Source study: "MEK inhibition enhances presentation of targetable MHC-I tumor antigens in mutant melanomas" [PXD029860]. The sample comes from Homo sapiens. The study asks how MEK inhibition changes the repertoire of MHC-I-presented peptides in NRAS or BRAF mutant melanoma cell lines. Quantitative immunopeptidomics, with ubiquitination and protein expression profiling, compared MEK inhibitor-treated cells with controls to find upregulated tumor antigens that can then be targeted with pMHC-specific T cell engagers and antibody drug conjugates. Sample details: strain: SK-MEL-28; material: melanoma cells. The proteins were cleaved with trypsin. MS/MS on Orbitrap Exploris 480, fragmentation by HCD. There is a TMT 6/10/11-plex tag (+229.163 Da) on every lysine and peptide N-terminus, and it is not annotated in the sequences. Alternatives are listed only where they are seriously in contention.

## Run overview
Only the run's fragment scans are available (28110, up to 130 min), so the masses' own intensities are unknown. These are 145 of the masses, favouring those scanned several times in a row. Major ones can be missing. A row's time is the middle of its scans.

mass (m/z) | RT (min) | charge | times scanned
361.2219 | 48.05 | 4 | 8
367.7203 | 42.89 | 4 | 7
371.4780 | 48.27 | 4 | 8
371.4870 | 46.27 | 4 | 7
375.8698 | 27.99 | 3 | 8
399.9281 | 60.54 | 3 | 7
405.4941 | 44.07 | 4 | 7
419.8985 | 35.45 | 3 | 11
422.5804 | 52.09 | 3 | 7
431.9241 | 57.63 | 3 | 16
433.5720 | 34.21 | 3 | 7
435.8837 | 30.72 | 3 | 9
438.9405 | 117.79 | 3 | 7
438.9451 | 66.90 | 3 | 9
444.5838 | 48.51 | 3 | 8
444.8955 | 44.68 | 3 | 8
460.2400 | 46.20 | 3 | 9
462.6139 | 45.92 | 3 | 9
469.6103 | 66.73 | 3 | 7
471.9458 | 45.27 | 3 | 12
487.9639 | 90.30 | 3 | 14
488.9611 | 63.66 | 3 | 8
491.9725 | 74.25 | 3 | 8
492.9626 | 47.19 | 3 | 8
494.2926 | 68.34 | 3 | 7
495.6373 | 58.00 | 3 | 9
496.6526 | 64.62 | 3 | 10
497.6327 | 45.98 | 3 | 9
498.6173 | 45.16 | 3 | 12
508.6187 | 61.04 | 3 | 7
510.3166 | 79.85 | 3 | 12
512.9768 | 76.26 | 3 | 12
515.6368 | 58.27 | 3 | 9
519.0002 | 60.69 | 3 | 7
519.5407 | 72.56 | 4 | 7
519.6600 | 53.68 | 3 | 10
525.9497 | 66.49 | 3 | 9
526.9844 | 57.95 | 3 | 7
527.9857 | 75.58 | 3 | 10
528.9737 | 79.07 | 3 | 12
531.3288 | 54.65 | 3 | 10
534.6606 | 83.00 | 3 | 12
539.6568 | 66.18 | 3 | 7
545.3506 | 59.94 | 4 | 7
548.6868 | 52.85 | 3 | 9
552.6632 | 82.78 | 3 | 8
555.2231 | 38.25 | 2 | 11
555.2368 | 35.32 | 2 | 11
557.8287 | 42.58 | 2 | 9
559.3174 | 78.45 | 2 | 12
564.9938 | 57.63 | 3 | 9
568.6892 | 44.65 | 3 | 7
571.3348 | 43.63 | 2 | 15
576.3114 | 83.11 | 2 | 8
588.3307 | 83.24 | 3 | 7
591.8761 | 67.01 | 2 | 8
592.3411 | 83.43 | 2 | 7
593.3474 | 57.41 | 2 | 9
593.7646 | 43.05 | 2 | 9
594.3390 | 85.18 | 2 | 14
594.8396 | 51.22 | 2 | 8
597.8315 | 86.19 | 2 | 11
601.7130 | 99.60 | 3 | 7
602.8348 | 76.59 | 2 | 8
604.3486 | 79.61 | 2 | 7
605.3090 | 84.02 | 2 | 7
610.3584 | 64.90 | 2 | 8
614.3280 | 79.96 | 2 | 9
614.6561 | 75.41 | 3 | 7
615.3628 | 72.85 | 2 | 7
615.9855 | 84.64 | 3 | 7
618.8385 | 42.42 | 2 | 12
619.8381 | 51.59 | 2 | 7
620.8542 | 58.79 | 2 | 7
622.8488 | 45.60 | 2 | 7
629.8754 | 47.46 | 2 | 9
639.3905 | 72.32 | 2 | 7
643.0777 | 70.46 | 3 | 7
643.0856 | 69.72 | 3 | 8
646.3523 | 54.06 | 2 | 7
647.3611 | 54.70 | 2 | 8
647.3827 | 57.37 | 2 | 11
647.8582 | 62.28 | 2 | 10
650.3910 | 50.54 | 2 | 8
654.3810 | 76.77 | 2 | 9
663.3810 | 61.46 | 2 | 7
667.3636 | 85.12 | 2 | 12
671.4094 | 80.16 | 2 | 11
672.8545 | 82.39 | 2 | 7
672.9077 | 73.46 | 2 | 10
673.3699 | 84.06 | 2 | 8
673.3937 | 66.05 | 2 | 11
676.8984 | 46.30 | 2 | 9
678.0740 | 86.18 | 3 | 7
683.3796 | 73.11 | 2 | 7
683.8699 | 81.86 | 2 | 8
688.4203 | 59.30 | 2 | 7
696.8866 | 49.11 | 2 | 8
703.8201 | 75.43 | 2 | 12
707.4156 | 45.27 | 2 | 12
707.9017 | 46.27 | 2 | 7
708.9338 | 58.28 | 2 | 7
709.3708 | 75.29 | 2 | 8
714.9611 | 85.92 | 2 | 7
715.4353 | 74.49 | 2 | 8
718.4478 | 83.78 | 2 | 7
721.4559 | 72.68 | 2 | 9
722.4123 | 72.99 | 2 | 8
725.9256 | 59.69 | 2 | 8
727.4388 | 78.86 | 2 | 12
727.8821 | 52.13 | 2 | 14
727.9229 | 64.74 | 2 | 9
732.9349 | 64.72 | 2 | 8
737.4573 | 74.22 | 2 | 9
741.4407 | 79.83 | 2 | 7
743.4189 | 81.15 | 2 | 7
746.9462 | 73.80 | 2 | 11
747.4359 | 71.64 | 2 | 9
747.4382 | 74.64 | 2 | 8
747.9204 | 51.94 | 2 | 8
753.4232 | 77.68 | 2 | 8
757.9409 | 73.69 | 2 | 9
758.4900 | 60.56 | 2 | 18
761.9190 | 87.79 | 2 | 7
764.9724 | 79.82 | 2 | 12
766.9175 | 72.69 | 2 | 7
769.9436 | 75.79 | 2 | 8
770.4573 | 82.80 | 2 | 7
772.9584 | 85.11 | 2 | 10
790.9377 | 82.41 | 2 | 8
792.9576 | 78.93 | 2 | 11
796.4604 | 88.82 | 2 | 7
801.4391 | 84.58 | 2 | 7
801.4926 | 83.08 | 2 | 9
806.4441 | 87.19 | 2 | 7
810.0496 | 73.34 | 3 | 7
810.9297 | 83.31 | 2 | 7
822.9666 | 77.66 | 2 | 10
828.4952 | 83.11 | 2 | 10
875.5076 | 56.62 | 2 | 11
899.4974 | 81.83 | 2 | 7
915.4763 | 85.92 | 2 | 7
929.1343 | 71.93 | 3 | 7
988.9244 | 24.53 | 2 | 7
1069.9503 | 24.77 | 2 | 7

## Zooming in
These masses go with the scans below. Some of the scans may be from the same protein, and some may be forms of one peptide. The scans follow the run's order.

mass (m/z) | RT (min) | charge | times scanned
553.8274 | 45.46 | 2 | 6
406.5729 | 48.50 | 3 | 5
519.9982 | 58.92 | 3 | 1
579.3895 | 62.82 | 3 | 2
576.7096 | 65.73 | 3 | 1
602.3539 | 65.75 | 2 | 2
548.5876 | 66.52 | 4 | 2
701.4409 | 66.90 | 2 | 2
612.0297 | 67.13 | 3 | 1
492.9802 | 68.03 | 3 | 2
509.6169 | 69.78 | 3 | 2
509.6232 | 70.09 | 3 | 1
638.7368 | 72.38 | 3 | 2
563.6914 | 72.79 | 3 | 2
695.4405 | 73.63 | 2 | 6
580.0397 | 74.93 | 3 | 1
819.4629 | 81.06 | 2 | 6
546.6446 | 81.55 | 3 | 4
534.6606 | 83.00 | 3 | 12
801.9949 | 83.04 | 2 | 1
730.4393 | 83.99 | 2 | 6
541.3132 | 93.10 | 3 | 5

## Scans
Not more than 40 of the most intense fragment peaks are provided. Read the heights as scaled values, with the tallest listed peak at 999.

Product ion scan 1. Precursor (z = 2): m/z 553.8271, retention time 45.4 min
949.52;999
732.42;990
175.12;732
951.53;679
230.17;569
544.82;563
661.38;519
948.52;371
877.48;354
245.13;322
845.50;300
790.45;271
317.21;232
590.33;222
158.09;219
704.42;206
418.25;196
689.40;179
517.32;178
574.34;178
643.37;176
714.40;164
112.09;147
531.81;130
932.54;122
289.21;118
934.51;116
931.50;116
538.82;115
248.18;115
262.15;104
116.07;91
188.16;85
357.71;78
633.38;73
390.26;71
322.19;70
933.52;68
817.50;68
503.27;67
Fragment ions: 112.09: R-NH3 immonium, 158.09: y1-NH3, 175.12: y1, 230.17: intact tag, 245.13: y2-NH3, 262.15: y2, 289.21: a1, 317.21: b1, 390.26: a2, 418.25: b2, 517.32: b3, 544.82: precursor-H2O++, 574.34: b4, 590.33: y6, 633.38: a5, 643.37: b5-H2O, 661.38: b5, 689.40: y7, 704.42: a6, 714.40: b6-H2O, 732.42: b6, 790.45: y8, 817.50: a7, 845.50: b7, 932.54: b8
Interpretation: STVGSAISR (confident, 99%)

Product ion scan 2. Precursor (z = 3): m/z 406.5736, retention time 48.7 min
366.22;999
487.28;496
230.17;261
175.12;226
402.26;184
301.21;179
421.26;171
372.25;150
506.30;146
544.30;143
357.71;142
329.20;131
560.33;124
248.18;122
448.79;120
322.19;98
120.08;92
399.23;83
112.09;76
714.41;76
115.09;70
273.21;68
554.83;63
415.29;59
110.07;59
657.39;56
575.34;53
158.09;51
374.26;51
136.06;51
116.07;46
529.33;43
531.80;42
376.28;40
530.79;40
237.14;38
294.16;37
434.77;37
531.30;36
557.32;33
Fragment ions: 112.09: R-NH3 immonium, 120.08: F immonium, 158.09: y1-NH3, 175.12: y1, 230.17: intact tag, 273.21: a1, 301.21: b1, 322.19: y2, 329.20: y5-NH3++, 357.71: y6-NH3++, 366.22: y6++, 372.25: b2, 399.23: b6++, 421.26: y3, 487.28: b3, 544.30: b4, 560.33: y4-NH3, 657.39: y5-NH3, 714.41: y6-NH3
Interpretation: AADGPRVFR (confident, 99%)

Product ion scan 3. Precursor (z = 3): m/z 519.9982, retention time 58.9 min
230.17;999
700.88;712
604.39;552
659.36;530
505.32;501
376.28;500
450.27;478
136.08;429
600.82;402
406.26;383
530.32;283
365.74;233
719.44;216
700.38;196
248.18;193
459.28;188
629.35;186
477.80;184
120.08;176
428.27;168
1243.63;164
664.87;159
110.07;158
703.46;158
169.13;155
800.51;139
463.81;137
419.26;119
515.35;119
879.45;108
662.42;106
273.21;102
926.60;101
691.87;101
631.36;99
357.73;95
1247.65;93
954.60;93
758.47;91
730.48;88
Fragment ions: 230.17: intact tag, 376.28: y1, 419.26: b6-H2O++, 428.27: b6++, 477.80: b7++, 505.32: y2, 604.39: y3, 703.46: y4, 730.48: a5, 758.47: b5, 800.51: y5, 926.60: a7, 954.60: b7
Interpretation: RALSTPVVEK (confident, 99%)

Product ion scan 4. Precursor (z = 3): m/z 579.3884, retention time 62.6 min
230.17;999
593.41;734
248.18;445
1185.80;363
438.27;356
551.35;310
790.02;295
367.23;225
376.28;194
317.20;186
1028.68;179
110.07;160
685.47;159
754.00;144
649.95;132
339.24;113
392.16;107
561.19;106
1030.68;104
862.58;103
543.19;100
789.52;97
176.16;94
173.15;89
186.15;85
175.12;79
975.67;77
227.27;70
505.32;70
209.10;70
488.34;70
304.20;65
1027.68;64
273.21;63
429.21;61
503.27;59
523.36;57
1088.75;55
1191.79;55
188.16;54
Fragment ions: 110.07: H immonium, 230.17: intact tag, 339.24: a1, 367.23: b1, 376.28: y1, 438.27: b2, 488.34: y4++, 505.32: y2, 523.36: a3, 551.35: b3, 593.41: y6++, 649.95: y7++, 685.47: y8++, 862.58: y3, 975.67: y4, 1088.75: y5, 1185.80: y6
Interpretation: HAIPIIKEK (confident, 99%)

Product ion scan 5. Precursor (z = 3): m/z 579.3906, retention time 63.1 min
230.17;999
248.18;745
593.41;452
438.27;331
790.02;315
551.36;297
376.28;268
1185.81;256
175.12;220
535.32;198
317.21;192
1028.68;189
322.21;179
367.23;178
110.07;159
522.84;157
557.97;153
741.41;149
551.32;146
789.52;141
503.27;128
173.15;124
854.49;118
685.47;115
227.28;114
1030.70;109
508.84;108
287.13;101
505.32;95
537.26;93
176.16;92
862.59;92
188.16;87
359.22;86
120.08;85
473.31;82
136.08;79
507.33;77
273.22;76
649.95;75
Same precursor as scan 4 and at about the same time. The peaks in common include that scan's b3, y1, y2, y3, y6, y6++, y7++ and y8++.
Fragment ions: 110.07: H immonium, 230.17: intact tag, 367.23: b1, 376.28: y1, 438.27: b2, 505.32: y2, 551.36: b3, 593.41: y6++, 649.95: y7++, 685.47: y8++, 862.59: y3, 1185.81: y6
Interpretation: HAIPIIKEK (confident, 99%)

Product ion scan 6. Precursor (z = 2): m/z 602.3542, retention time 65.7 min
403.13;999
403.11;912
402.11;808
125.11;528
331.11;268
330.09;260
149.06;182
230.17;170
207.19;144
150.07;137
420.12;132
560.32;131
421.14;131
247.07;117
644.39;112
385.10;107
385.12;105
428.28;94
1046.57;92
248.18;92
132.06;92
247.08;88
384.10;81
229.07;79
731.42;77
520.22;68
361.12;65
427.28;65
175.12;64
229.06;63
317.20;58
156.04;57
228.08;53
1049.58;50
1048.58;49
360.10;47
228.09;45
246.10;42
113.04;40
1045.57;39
Fragment ions: 175.12: y1, 230.17: intact tag, 317.20: b1, 560.32: y5, 644.39: b4, 731.42: b5
Interpretation: SVLDSLNAR (likely, 70%)

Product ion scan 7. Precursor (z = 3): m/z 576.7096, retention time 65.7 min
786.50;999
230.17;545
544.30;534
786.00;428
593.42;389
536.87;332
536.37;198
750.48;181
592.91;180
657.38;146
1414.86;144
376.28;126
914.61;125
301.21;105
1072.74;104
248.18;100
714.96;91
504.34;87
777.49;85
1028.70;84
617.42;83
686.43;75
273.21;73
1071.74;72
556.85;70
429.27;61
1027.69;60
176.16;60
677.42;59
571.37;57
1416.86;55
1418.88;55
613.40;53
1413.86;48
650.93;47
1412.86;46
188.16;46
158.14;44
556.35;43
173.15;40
Fragment ions: 230.17: intact tag, 273.21: a1, 301.21: b1, 376.28: y1, 429.27: b2, 504.34: y2, 536.37: y5++, 544.30: b3, 556.35: b6++, 592.91: y6++, 617.42: y3, 657.38: b4, 1071.74: y5
Interpretation: AQDIPKLQK (confident, 99%)

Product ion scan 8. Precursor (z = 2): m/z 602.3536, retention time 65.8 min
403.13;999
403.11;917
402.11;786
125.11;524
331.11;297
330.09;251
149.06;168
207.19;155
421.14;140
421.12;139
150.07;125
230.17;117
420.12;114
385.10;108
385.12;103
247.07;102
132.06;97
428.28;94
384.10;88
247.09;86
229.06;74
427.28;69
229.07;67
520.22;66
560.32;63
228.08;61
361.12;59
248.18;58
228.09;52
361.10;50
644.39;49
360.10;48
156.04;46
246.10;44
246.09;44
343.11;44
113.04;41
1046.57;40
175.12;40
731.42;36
Fragment ions: 175.12: y1, 230.17: intact tag, 560.32: y5, 644.39: b4, 731.42: b5
Interpretation: SVLDSLNAR (unlikely, 35%)

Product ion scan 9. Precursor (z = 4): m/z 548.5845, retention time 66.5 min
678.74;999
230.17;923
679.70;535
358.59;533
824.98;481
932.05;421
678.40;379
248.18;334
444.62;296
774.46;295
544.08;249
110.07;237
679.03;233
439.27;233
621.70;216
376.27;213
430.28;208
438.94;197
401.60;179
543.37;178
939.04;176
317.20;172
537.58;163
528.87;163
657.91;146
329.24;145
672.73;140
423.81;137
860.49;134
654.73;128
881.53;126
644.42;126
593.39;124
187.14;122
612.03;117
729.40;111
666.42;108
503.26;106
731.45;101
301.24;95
Fragment ions: 230.17: intact tag, 301.24: a1, 329.24: b1, 358.59: y5+++, 376.27: y1, 401.60: y6+++, 423.81: y3++, 430.28: b2, 444.62: y7+++, 528.87: y5-NH3++, 543.37: b3, 544.08: precursor-H2O++++, 593.39: y6-NH3++, 621.70: y12+++, 644.42: b4, 657.91: y7-NH3++, 666.42: y7++, 731.45: b5, 774.46: y9++, 824.98: y10++, 860.49: b6, 881.53: y11++, 932.05: y12++
Interpretation: VTLTSEEEARLKK (confident, 99%)

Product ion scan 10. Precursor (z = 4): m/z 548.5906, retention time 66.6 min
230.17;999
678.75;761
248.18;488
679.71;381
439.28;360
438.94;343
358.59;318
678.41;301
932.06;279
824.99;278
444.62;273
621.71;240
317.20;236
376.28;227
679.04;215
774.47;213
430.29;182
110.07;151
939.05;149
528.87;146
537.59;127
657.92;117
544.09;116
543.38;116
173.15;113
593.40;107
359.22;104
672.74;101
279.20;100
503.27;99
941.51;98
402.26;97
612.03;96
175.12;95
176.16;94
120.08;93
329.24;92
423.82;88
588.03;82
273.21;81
Same precursor as scan 9 and at about the same time. The peaks in common include scan 9's y1, y3++, y5+++, y7+++, y9++, y10++, y12++ and y12+++.
Fragment ions: 230.17: intact tag, 329.24: b1, 358.59: y5+++, 376.28: y1, 423.82: y3++, 430.29: b2, 444.62: y7+++, 528.87: y5-NH3++, 543.38: b3, 544.09: precursor-H2O++++, 588.03: y11+++, 593.40: y6-NH3++, 621.71: y12+++, 657.92: y7-NH3++, 774.47: y9++, 824.99: y10++, 932.06: y12++
Interpretation: VTLTSEEEARLKK (confident, 99%)

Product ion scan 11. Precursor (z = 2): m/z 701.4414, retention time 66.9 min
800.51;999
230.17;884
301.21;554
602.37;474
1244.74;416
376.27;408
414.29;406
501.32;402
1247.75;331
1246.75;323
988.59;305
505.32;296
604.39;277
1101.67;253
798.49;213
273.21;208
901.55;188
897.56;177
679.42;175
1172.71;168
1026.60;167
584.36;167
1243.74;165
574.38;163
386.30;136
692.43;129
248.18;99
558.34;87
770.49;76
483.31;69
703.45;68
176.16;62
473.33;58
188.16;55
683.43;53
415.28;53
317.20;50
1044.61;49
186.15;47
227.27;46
Relative to scan 3, this peptide measures about 156.10 Da lighter. Recurring here: that scan's y1, y2, y3, y4 and y5. Moved by the same mass: that scan's b5 to 602.37 (b4 here), b7 to 798.49 (b6 here).
Fragment ions: 230.17: intact tag, 273.21: a1, 301.21: b1, 376.27: y1, 386.30: a2, 414.29: b2, 473.33: a3, 483.31: b3-H2O, 501.32: b3, 505.32: y2, 574.38: a4, 584.36: b4-H2O, 602.37: b4, 604.39: y3, 692.43: precursor-H2O++, 703.45: y4, 770.49: a6, 798.49: b6, 800.51: y5, 897.56: b7, 901.55: y6, 988.59: y7, 1026.60: b8, 1101.67: y8
Interpretation: ALSTPVVEK (confident, 99%)

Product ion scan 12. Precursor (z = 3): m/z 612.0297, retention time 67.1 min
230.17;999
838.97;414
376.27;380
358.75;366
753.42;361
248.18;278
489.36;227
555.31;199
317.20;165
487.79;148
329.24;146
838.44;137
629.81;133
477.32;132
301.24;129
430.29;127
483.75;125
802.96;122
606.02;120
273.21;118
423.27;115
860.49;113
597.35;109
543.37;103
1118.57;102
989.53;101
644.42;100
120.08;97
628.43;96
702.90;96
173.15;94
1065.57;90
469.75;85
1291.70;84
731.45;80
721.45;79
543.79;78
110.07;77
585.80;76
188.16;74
Against scan 9, this peptide measures about 357.24 Da lighter. The peaks in common include scan 9's b1, b2, b3, b4, b5, b6 and y1. Shifted by that mass, divided by the ion's charge: that scan's y7++ to 487.79 (y6++ here), y11++ to 702.90 (y10++ here), y12++ to 753.42 (y11++ here).
Fragment ions: 230.17: intact tag, 301.24: a1, 329.24: b1, 358.75: y4++, 376.27: y1, 423.27: y5++, 430.29: b2, 487.79: y6++, 489.36: y2, 543.37: b3, 606.02: precursor-H2O+++, 628.43: y3-NH3, 644.42: b4, 702.90: y10++, 731.45: b5, 753.42: y11++, 860.49: b6, 989.53: b7, 1118.57: b8, 1291.70: y9
Interpretation: VTLTSEEEARLK (confident, 99%)

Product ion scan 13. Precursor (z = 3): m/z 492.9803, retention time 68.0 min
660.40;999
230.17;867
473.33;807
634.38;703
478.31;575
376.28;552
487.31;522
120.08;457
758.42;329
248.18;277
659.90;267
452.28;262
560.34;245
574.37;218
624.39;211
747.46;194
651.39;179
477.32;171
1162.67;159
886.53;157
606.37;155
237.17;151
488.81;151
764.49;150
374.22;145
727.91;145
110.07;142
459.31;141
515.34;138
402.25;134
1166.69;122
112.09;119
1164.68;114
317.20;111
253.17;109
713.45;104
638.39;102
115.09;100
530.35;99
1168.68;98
Fragment ions: 112.09: R-NH3 immonium, 120.08: F immonium, 230.17: intact tag, 237.17: y2++, 374.22: b2, 376.28: y1, 452.28: b6++, 459.31: a3, 473.33: y2, 487.31: b3, 574.37: y3, 634.38: b4, 713.45: y4-NH3, 747.46: b5, 886.53: b6-NH3
Interpretation: GSLFLRTPK (confident, 98%)

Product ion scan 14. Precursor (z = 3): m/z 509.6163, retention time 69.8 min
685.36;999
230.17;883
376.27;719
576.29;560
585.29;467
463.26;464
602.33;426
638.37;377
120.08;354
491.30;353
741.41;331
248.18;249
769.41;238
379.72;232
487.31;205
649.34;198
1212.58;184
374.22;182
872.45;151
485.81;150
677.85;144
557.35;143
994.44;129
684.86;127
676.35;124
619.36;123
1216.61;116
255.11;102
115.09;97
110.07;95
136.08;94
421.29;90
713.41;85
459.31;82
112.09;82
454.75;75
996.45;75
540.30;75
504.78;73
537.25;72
Fragment ions: 112.09: R-NH3 immonium, 120.08: F immonium, 230.17: intact tag, 374.22: b2, 376.27: y1, 379.72: b5++, 454.75: y5-NH3++, 459.31: a3, 463.26: y5++, 487.31: b3, 491.30: y2, 576.29: b8++, 602.33: b4, 638.37: y3, 741.41: b5-NH3, 769.41: y4, 872.45: b6-NH3
Interpretation: GSIDRMFDK (confident, 99%)

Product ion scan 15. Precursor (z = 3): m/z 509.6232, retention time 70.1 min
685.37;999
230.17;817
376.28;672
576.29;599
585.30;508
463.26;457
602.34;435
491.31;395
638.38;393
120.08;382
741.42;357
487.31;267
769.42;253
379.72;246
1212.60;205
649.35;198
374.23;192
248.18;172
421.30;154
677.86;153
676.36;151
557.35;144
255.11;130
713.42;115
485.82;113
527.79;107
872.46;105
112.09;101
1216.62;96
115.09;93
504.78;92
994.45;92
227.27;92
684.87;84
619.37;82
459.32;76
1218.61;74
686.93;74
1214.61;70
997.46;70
Same precursor as scan 14 and at about the same time. Recurring here: scan 14's b4, b5++, b8++, y1, y2, y3, y4 and y5++.
Fragment ions: 112.09: R-NH3 immonium, 120.08: F immonium, 230.17: intact tag, 374.23: b2, 376.28: y1, 379.72: b5++, 459.32: a3, 463.26: y5++, 487.31: b3, 491.31: y2, 576.29: b8++, 602.34: b4, 638.38: y3, 741.42: b5-NH3, 769.42: y4, 872.46: b6-NH3
Interpretation: GSIDRMFDK (confident, 99%)

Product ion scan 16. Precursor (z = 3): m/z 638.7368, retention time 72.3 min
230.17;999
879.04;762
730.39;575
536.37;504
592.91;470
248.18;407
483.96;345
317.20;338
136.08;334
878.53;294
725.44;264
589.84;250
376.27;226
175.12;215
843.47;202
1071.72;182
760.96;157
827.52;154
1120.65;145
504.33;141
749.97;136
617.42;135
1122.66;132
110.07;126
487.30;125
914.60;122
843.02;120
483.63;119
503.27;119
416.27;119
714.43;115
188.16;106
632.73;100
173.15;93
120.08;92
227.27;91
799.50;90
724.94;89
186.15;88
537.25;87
Against scan 7, the neutral mass is about 186.08 Da heavier. Shared peaks include scan 7's y1, y2, y3, y5, y5++ and y6++. Moved by the same mass: scan 7's b3 to 730.39 (b5 here), b4 to 843.47 (b6 here).
Fragment ions: 230.17: intact tag, 317.20: b1, 376.27: y1, 416.27: b2, 487.30: b3, 504.33: y2, 536.37: y5++, 592.91: y6++, 617.42: y3, 632.73: precursor-H2O+++, 730.39: b5, 749.97: y9++, 760.96: b10-H2O++, 799.50: y10++, 843.47: b6, 1071.72: y5
Interpretation: SVAQDIPKLQK (confident, 99%)

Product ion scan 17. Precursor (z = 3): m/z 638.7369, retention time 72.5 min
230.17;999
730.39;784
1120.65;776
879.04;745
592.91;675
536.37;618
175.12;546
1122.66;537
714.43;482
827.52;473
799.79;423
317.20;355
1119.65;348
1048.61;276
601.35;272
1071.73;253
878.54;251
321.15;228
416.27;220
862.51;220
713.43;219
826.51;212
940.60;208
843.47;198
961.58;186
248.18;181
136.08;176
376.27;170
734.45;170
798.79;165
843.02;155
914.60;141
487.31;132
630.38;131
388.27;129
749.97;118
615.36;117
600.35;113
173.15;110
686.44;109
Same precursor as scan 16 and at about the same time. Shared peaks include scan 16's b3, b5, b6, y1, y5, y5++, y6++ and y9++.
Fragment ions: 230.17: intact tag, 317.20: b1, 376.27: y1, 388.27: a2, 416.27: b2, 487.31: b3, 536.37: y5++, 592.91: y6++, 615.36: b4, 730.39: b5, 749.97: y9++, 843.47: b6, 1071.73: y5
Interpretation: SVAQDIPKLQK (confident, 99%)

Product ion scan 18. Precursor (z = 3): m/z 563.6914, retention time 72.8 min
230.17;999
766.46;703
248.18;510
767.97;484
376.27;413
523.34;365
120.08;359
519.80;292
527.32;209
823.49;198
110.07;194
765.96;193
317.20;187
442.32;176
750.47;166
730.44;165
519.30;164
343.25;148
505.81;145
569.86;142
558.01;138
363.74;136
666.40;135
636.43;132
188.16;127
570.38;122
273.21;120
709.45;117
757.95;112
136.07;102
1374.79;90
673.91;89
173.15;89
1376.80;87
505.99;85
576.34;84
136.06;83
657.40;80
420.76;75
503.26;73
Fragment ions: 120.08: F immonium, 230.17: intact tag, 343.25: b1, 363.74: b4++, 376.27: y1, 420.76: b5++, 442.32: b2, 523.34: y2, 527.32: b7++, 558.01: precursor-NH3+++, 570.38: b3, 636.43: y3, 657.40: b9++, 673.91: y9++, 709.45: b4-NH3, 750.47: y4, 823.49: b5-NH3
Interpretation: LVQRNVNIFK (confident, 99%)

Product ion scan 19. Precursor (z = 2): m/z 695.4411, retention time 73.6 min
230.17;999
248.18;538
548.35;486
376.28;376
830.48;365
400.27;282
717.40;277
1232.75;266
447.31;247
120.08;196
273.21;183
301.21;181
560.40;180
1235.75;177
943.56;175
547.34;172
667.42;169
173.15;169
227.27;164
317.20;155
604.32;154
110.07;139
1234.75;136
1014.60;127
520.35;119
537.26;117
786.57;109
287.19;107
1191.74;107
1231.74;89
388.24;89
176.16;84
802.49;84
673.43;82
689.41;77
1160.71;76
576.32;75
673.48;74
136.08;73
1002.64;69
Fragment ions: 230.17: intact tag, 287.19: b1, 376.28: y1, 388.24: b2, 447.31: y2, 560.40: y3, 576.32: a4, 604.32: b4, 673.48: y4, 689.41: a5, 717.40: b5, 786.57: y5, 802.49: a6, 830.48: b6, 943.56: b7, 1002.64: y7, 1014.60: b8
Interpretation: GTSELLLAK (confident, 99%)

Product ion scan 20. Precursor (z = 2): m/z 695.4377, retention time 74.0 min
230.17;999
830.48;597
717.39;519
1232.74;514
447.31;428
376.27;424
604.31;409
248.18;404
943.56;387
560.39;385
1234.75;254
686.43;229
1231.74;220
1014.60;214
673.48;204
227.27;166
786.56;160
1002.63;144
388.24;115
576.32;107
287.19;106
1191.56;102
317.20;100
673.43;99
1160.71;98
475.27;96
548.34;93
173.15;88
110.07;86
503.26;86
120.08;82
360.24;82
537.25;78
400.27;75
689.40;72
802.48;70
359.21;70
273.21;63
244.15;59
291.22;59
Same precursor as scan 19 and at about the same time. Shared peaks include that scan's b7, b8, y1, y2, y3, y4, y5 and y7.
Fragment ions: 230.17: intact tag, 287.19: b1, 360.24: a2, 376.27: y1, 388.24: b2, 447.31: y2, 475.27: b3, 560.39: y3, 576.32: a4, 604.31: b4, 673.48: y4, 686.43: precursor-H2O++, 689.40: a5, 717.39: b5, 786.56: y5, 802.48: a6, 830.48: b6, 943.56: b7, 1002.63: y7, 1014.60: b8
Interpretation: GTSELLLAK (confident, 99%)

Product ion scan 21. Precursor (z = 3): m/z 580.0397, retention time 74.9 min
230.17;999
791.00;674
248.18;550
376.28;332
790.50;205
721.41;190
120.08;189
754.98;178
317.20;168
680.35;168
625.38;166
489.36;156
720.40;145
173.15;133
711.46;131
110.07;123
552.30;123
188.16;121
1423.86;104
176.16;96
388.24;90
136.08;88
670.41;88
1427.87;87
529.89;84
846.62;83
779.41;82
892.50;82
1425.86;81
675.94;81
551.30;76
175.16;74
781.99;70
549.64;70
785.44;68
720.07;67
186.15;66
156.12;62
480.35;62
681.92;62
Fragment ions: 136.08: Y immonium, 230.17: intact tag, 317.20: b1, 376.28: y1, 388.24: b2, 480.35: y4++, 489.36: y2, 529.89: y5++, 551.30: b3, 625.38: b7++, 675.94: y7++, 680.35: b4, 681.92: b8++, 711.46: y8++, 779.41: b5, 846.62: y3, 892.50: b6
Interpretation: SAYEVIKLK (confident, 99%)

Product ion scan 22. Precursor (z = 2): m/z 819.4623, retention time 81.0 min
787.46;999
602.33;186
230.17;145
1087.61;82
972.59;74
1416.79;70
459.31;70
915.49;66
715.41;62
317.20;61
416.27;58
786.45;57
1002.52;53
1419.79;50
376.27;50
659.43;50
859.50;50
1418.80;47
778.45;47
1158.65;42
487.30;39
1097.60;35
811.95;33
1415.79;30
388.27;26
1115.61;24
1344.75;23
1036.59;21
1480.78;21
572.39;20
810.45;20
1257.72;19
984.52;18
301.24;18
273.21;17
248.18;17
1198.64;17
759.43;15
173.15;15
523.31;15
Fragment ions: 230.17: intact tag, 317.20: b1, 376.27: y1, 388.27: a2, 416.27: b2, 459.31: a3, 487.30: b3, 523.31: y2, 572.39: y3-CH4SO, 602.33: b4, 659.43: y4-CH4SO, 715.41: b5, 786.45: b6, 787.46: precursor-CH4SO++, 810.45: precursor-H2O++, 859.50: y6-CH4SO, 915.49: b7, 972.59: y7-CH4SO, 984.52: b8-H2O, 1002.52: b8, 1036.59: y7, 1087.61: a9, 1097.60: b9-H2O, 1115.61: b9, 1158.65: y9-CH4SO, 1198.64: b10-CH4SO, 1257.72: y10-CH4SO
Interpretation: SVADLAESIM[Oxidation]K (confident, 99%)

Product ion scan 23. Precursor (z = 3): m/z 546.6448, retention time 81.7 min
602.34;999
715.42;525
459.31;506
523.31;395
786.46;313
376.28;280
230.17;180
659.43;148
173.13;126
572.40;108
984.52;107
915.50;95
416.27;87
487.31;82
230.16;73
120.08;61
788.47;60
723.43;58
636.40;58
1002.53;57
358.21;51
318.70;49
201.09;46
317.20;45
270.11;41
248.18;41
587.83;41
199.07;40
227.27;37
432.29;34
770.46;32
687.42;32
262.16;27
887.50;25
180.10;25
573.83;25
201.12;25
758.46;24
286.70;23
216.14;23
The same neutral mass as scan 22, in a different charge state. The peaks in common include scan 22's b3, b4, b5, b6, b7, b8, y1 and y2.
Fragment ions: 173.13: int. SI-CO, 201.09: int. AE, 201.12: int. SI, 230.16: y2-CH4SO++, 230.17: intact tag, 262.16: y2++, 286.70: y3-CH4SO++, 317.20: b1, 318.70: y3++, 376.28: y1, 416.27: b2, 459.31: a3, 487.31: b3, 523.31: y2, 572.40: y3-CH4SO, 602.34: b4, 636.40: y3, 659.43: y4-CH4SO, 687.42: a5, 715.42: b5, 723.43: y4, 758.46: a6, 786.46: b6, 788.47: y5-CH4SO, 887.50: a7, 915.50: b7, 984.52: b8-H2O, 1002.53: b8
Interpretation: SVADLAESIM[Oxidation]K (confident, 99%)

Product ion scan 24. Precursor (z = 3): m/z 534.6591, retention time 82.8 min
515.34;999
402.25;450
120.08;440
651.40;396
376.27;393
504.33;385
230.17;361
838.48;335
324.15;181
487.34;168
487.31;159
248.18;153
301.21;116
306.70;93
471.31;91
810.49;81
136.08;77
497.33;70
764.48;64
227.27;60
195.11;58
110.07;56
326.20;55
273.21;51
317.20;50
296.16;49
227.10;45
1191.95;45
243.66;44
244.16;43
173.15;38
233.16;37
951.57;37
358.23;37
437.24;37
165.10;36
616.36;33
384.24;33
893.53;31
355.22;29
Fragment ions: 120.08: F immonium, 195.11: int. PP, 227.10: int. PE, 230.17: intact tag, 244.16: y2-NH3++, 273.21: a1, 301.21: b1, 324.15: int. PPE, 326.20: y3++, 376.27: y1, 384.24: b2-H2O, 402.25: b2, 437.24: int. IPPE, 487.31: y2-NH3, 487.34: a3, 497.33: b3-H2O, 504.33: y2, 515.34: b3, 651.40: y3, 764.48: y4, 810.49: a6, 838.48: b6, 893.53: y5, 951.57: b7
Interpretation: ATIPPEIFQK (confident, 99%)

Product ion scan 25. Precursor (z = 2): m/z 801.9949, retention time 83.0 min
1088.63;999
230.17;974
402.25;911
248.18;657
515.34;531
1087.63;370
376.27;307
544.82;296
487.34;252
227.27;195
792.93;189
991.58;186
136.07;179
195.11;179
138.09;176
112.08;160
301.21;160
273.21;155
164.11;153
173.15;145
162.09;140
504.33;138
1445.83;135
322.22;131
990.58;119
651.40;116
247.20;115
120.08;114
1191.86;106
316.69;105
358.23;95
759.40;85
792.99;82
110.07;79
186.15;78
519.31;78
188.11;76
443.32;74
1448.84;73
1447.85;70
Fragment ions: 120.08: F immonium, 230.17: intact tag, 273.21: a1, 301.21: b1, 376.27: y1, 402.25: b2, 487.34: a3, 504.33: y2, 515.34: b3, 651.40: y3, 990.58: y6, 991.58: y6 M+1, 1087.63: y7, 1088.63: y7 M+1
Interpretation: ATIPPEIFQK selected as M+1 (confident, 99%)

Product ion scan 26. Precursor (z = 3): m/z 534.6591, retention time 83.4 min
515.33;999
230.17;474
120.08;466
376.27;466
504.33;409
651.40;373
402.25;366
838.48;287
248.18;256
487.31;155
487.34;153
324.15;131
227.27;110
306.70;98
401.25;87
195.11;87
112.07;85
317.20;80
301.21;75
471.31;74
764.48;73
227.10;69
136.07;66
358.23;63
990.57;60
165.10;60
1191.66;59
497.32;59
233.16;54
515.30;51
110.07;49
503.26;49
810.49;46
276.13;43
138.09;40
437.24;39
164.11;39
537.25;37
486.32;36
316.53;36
The same precursor as scan 24. Shared peaks include that scan's b1, b2, b3, b6, y1, y2, y3 and y4.
Fragment ions: 120.08: F immonium, 195.11: int. PP, 227.10: int. PE, 230.17: intact tag, 276.13: int. FQ, 301.21: b1, 324.15: int. PPE, 376.27: y1, 402.25: b2, 437.24: int. IPPE, 486.32: y2-H2O, 487.31: y2-NH3, 487.34: a3, 497.32: b3-H2O, 504.33: y2, 515.33: b3, 651.40: y3, 764.48: y4, 810.49: a6, 838.48: b6, 990.57: y6
Interpretation: ATIPPEIFQK (confident, 99%)

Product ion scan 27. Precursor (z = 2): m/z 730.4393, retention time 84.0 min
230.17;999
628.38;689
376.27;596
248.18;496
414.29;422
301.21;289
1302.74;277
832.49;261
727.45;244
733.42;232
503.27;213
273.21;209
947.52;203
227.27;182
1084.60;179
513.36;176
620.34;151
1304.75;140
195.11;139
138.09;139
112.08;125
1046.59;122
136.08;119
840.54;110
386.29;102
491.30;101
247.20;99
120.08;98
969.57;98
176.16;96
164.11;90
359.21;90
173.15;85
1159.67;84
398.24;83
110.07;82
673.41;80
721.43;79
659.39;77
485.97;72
Fragment ions: 230.17: intact tag, 273.21: a1, 301.21: b1, 376.27: y1, 386.29: a2, 414.29: b2, 491.30: y2, 513.36: b3, 620.34: y3, 628.38: b4, 721.43: precursor-H2O++, 727.45: b5, 733.42: y4, 832.49: y5, 840.54: b6, 947.52: y6, 969.57: b7, 1046.59: y7, 1084.60: b8, 1159.67: y8
Interpretation: ALVDVIEDK (likely, 70%); or ALVDVLEDK (unlikely, 25%)

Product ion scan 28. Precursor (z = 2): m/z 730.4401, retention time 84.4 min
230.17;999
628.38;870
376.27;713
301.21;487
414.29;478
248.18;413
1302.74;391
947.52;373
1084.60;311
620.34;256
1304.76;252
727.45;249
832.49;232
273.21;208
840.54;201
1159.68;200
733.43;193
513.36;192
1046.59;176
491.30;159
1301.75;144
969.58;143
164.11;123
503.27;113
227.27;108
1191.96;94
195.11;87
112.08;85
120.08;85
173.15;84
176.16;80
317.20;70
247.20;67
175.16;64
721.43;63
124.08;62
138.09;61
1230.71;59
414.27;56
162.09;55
Fragment ions: 230.17: intact tag, 273.21: a1, 301.21: b1, 376.27: y1, 414.29: b2, 491.30: y2, 513.36: b3, 620.34: y3, 628.38: b4, 721.43: precursor-H2O++, 727.45: b5, 733.43: y4, 832.49: y5, 840.54: b6, 947.52: y6, 969.58: b7, 1046.59: y7, 1084.60: b8, 1159.68: y8
Interpretation: ALVDVIEDK (likely, 70%); or ALVDVLEDK (unlikely, 25%)

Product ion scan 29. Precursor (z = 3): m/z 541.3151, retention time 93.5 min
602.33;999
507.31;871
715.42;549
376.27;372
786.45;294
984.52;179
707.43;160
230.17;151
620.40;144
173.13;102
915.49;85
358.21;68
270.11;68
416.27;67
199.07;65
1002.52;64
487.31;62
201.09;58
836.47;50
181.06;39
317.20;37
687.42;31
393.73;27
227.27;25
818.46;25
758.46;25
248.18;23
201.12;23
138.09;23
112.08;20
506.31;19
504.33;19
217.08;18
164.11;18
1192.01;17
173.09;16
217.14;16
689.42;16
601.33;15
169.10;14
Relative to scan 22, the neutral mass is about 15.99 Da lighter. Shared peaks include that scan's b2, b3, b4, b5, b6, b7, b8 and y1. Shifted by that mass: that scan's y2 to 507.31.
Fragment ions: 173.09: int. AE-CO, 173.13: int. SI-CO, 199.07: int. ES-H2O, 201.09: int. AE, 201.12: int. SI, 217.08: int. ES, 230.17: intact tag, 317.20: b1, 376.27: y1, 416.27: b2, 487.31: b3, 507.31: y2, 602.33: b4, 620.40: y3, 687.42: a5, 689.42: y4-H2O, 707.43: y4, 715.42: b5, 758.46: a6, 786.45: b6, 818.46: y5-H2O, 836.47: y5, 915.49: b7, 984.52: b8-H2O, 1002.52: b8
Interpretation: SVADLAESIMK (confident, 99%)

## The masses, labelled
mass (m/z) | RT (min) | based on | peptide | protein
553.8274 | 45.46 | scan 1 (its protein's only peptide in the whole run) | STVGSAISR | TPD52L2 (rests on one peptide)
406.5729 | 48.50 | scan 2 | AADGPRVFR | FARSA
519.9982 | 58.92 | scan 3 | RALSTPVVEK | GTF2E2
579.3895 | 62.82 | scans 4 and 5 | HAIPIIKEK | DDX3X
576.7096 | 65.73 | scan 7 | AQDIPKLQK | DUSP3
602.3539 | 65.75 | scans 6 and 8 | SVLDSLNAR (uncertain) | AP3D1, if the peptide is right
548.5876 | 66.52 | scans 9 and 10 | VTLTSEEEARLKK | LDHA
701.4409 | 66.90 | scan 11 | ALSTPVVEK | GTF2E2
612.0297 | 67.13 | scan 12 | VTLTSEEEARLK | LDHA
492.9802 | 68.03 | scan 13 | GSLFLRTPK | LDHA
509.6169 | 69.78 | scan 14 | GSIDRMFDK | AP3D1
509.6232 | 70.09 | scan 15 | GSIDRMFDK | AP3D1
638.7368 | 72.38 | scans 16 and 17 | SVAQDIPKLQK | DUSP3
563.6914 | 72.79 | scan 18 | LVQRNVNIFK | LDHA
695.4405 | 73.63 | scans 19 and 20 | GTSELLLAK | ASAP1 (or a close relative)
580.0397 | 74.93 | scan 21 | SAYEVIKLK | LDHA (or a close relative)
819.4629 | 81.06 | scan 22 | SVADLAESIM[Oxidation]K | LDHA
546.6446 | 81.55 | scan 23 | SVADLAESIM[Oxidation]K | LDHA
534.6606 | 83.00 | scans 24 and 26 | ATIPPEIFQK | ASAP1
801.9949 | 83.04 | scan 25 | ATIPPEIFQK selected as M+1 | ASAP1
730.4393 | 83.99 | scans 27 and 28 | ALVDVIEDK (I or L uncertain) | LDHA (or a close relative)
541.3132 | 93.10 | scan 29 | SVADLAESIMK | LDHA

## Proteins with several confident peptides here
- Scans 3 and 11: 2 peptides of Transcription initiation factor IIE subunit beta (GTF2E2, P29084). These scans cover residues 15-24 of its 291 residues.
- Scans 7, 16 and 17: 2 peptides of Dual specificity protein phosphatase 3 (DUSP3, P51452). These scans cover residues 43-53 of its 185 residues.
- Scans 9, 10, 12, 13, 18, 21, 22, 23, 27, 28 and 29: 7 peptides of L-lactate dehydrogenase A chain (LDHA, P00338). These scans cover residues 49-57, 68-76, 109-118, 237-245, 255-265 and 306-318 of its 332 residues. 2 of the peptides could also come from a close relative.
- Scans 19, 20, 24, 25 and 26: 2 peptides of Arf-GAP with SH3 domain, ANK repeat and PH domain-containing protein 1 (ASAP1, Q9ULH1). These scans cover residues 500-508 and 914-923 of its 1129 residues. 1 of the peptides could also come from a close relative.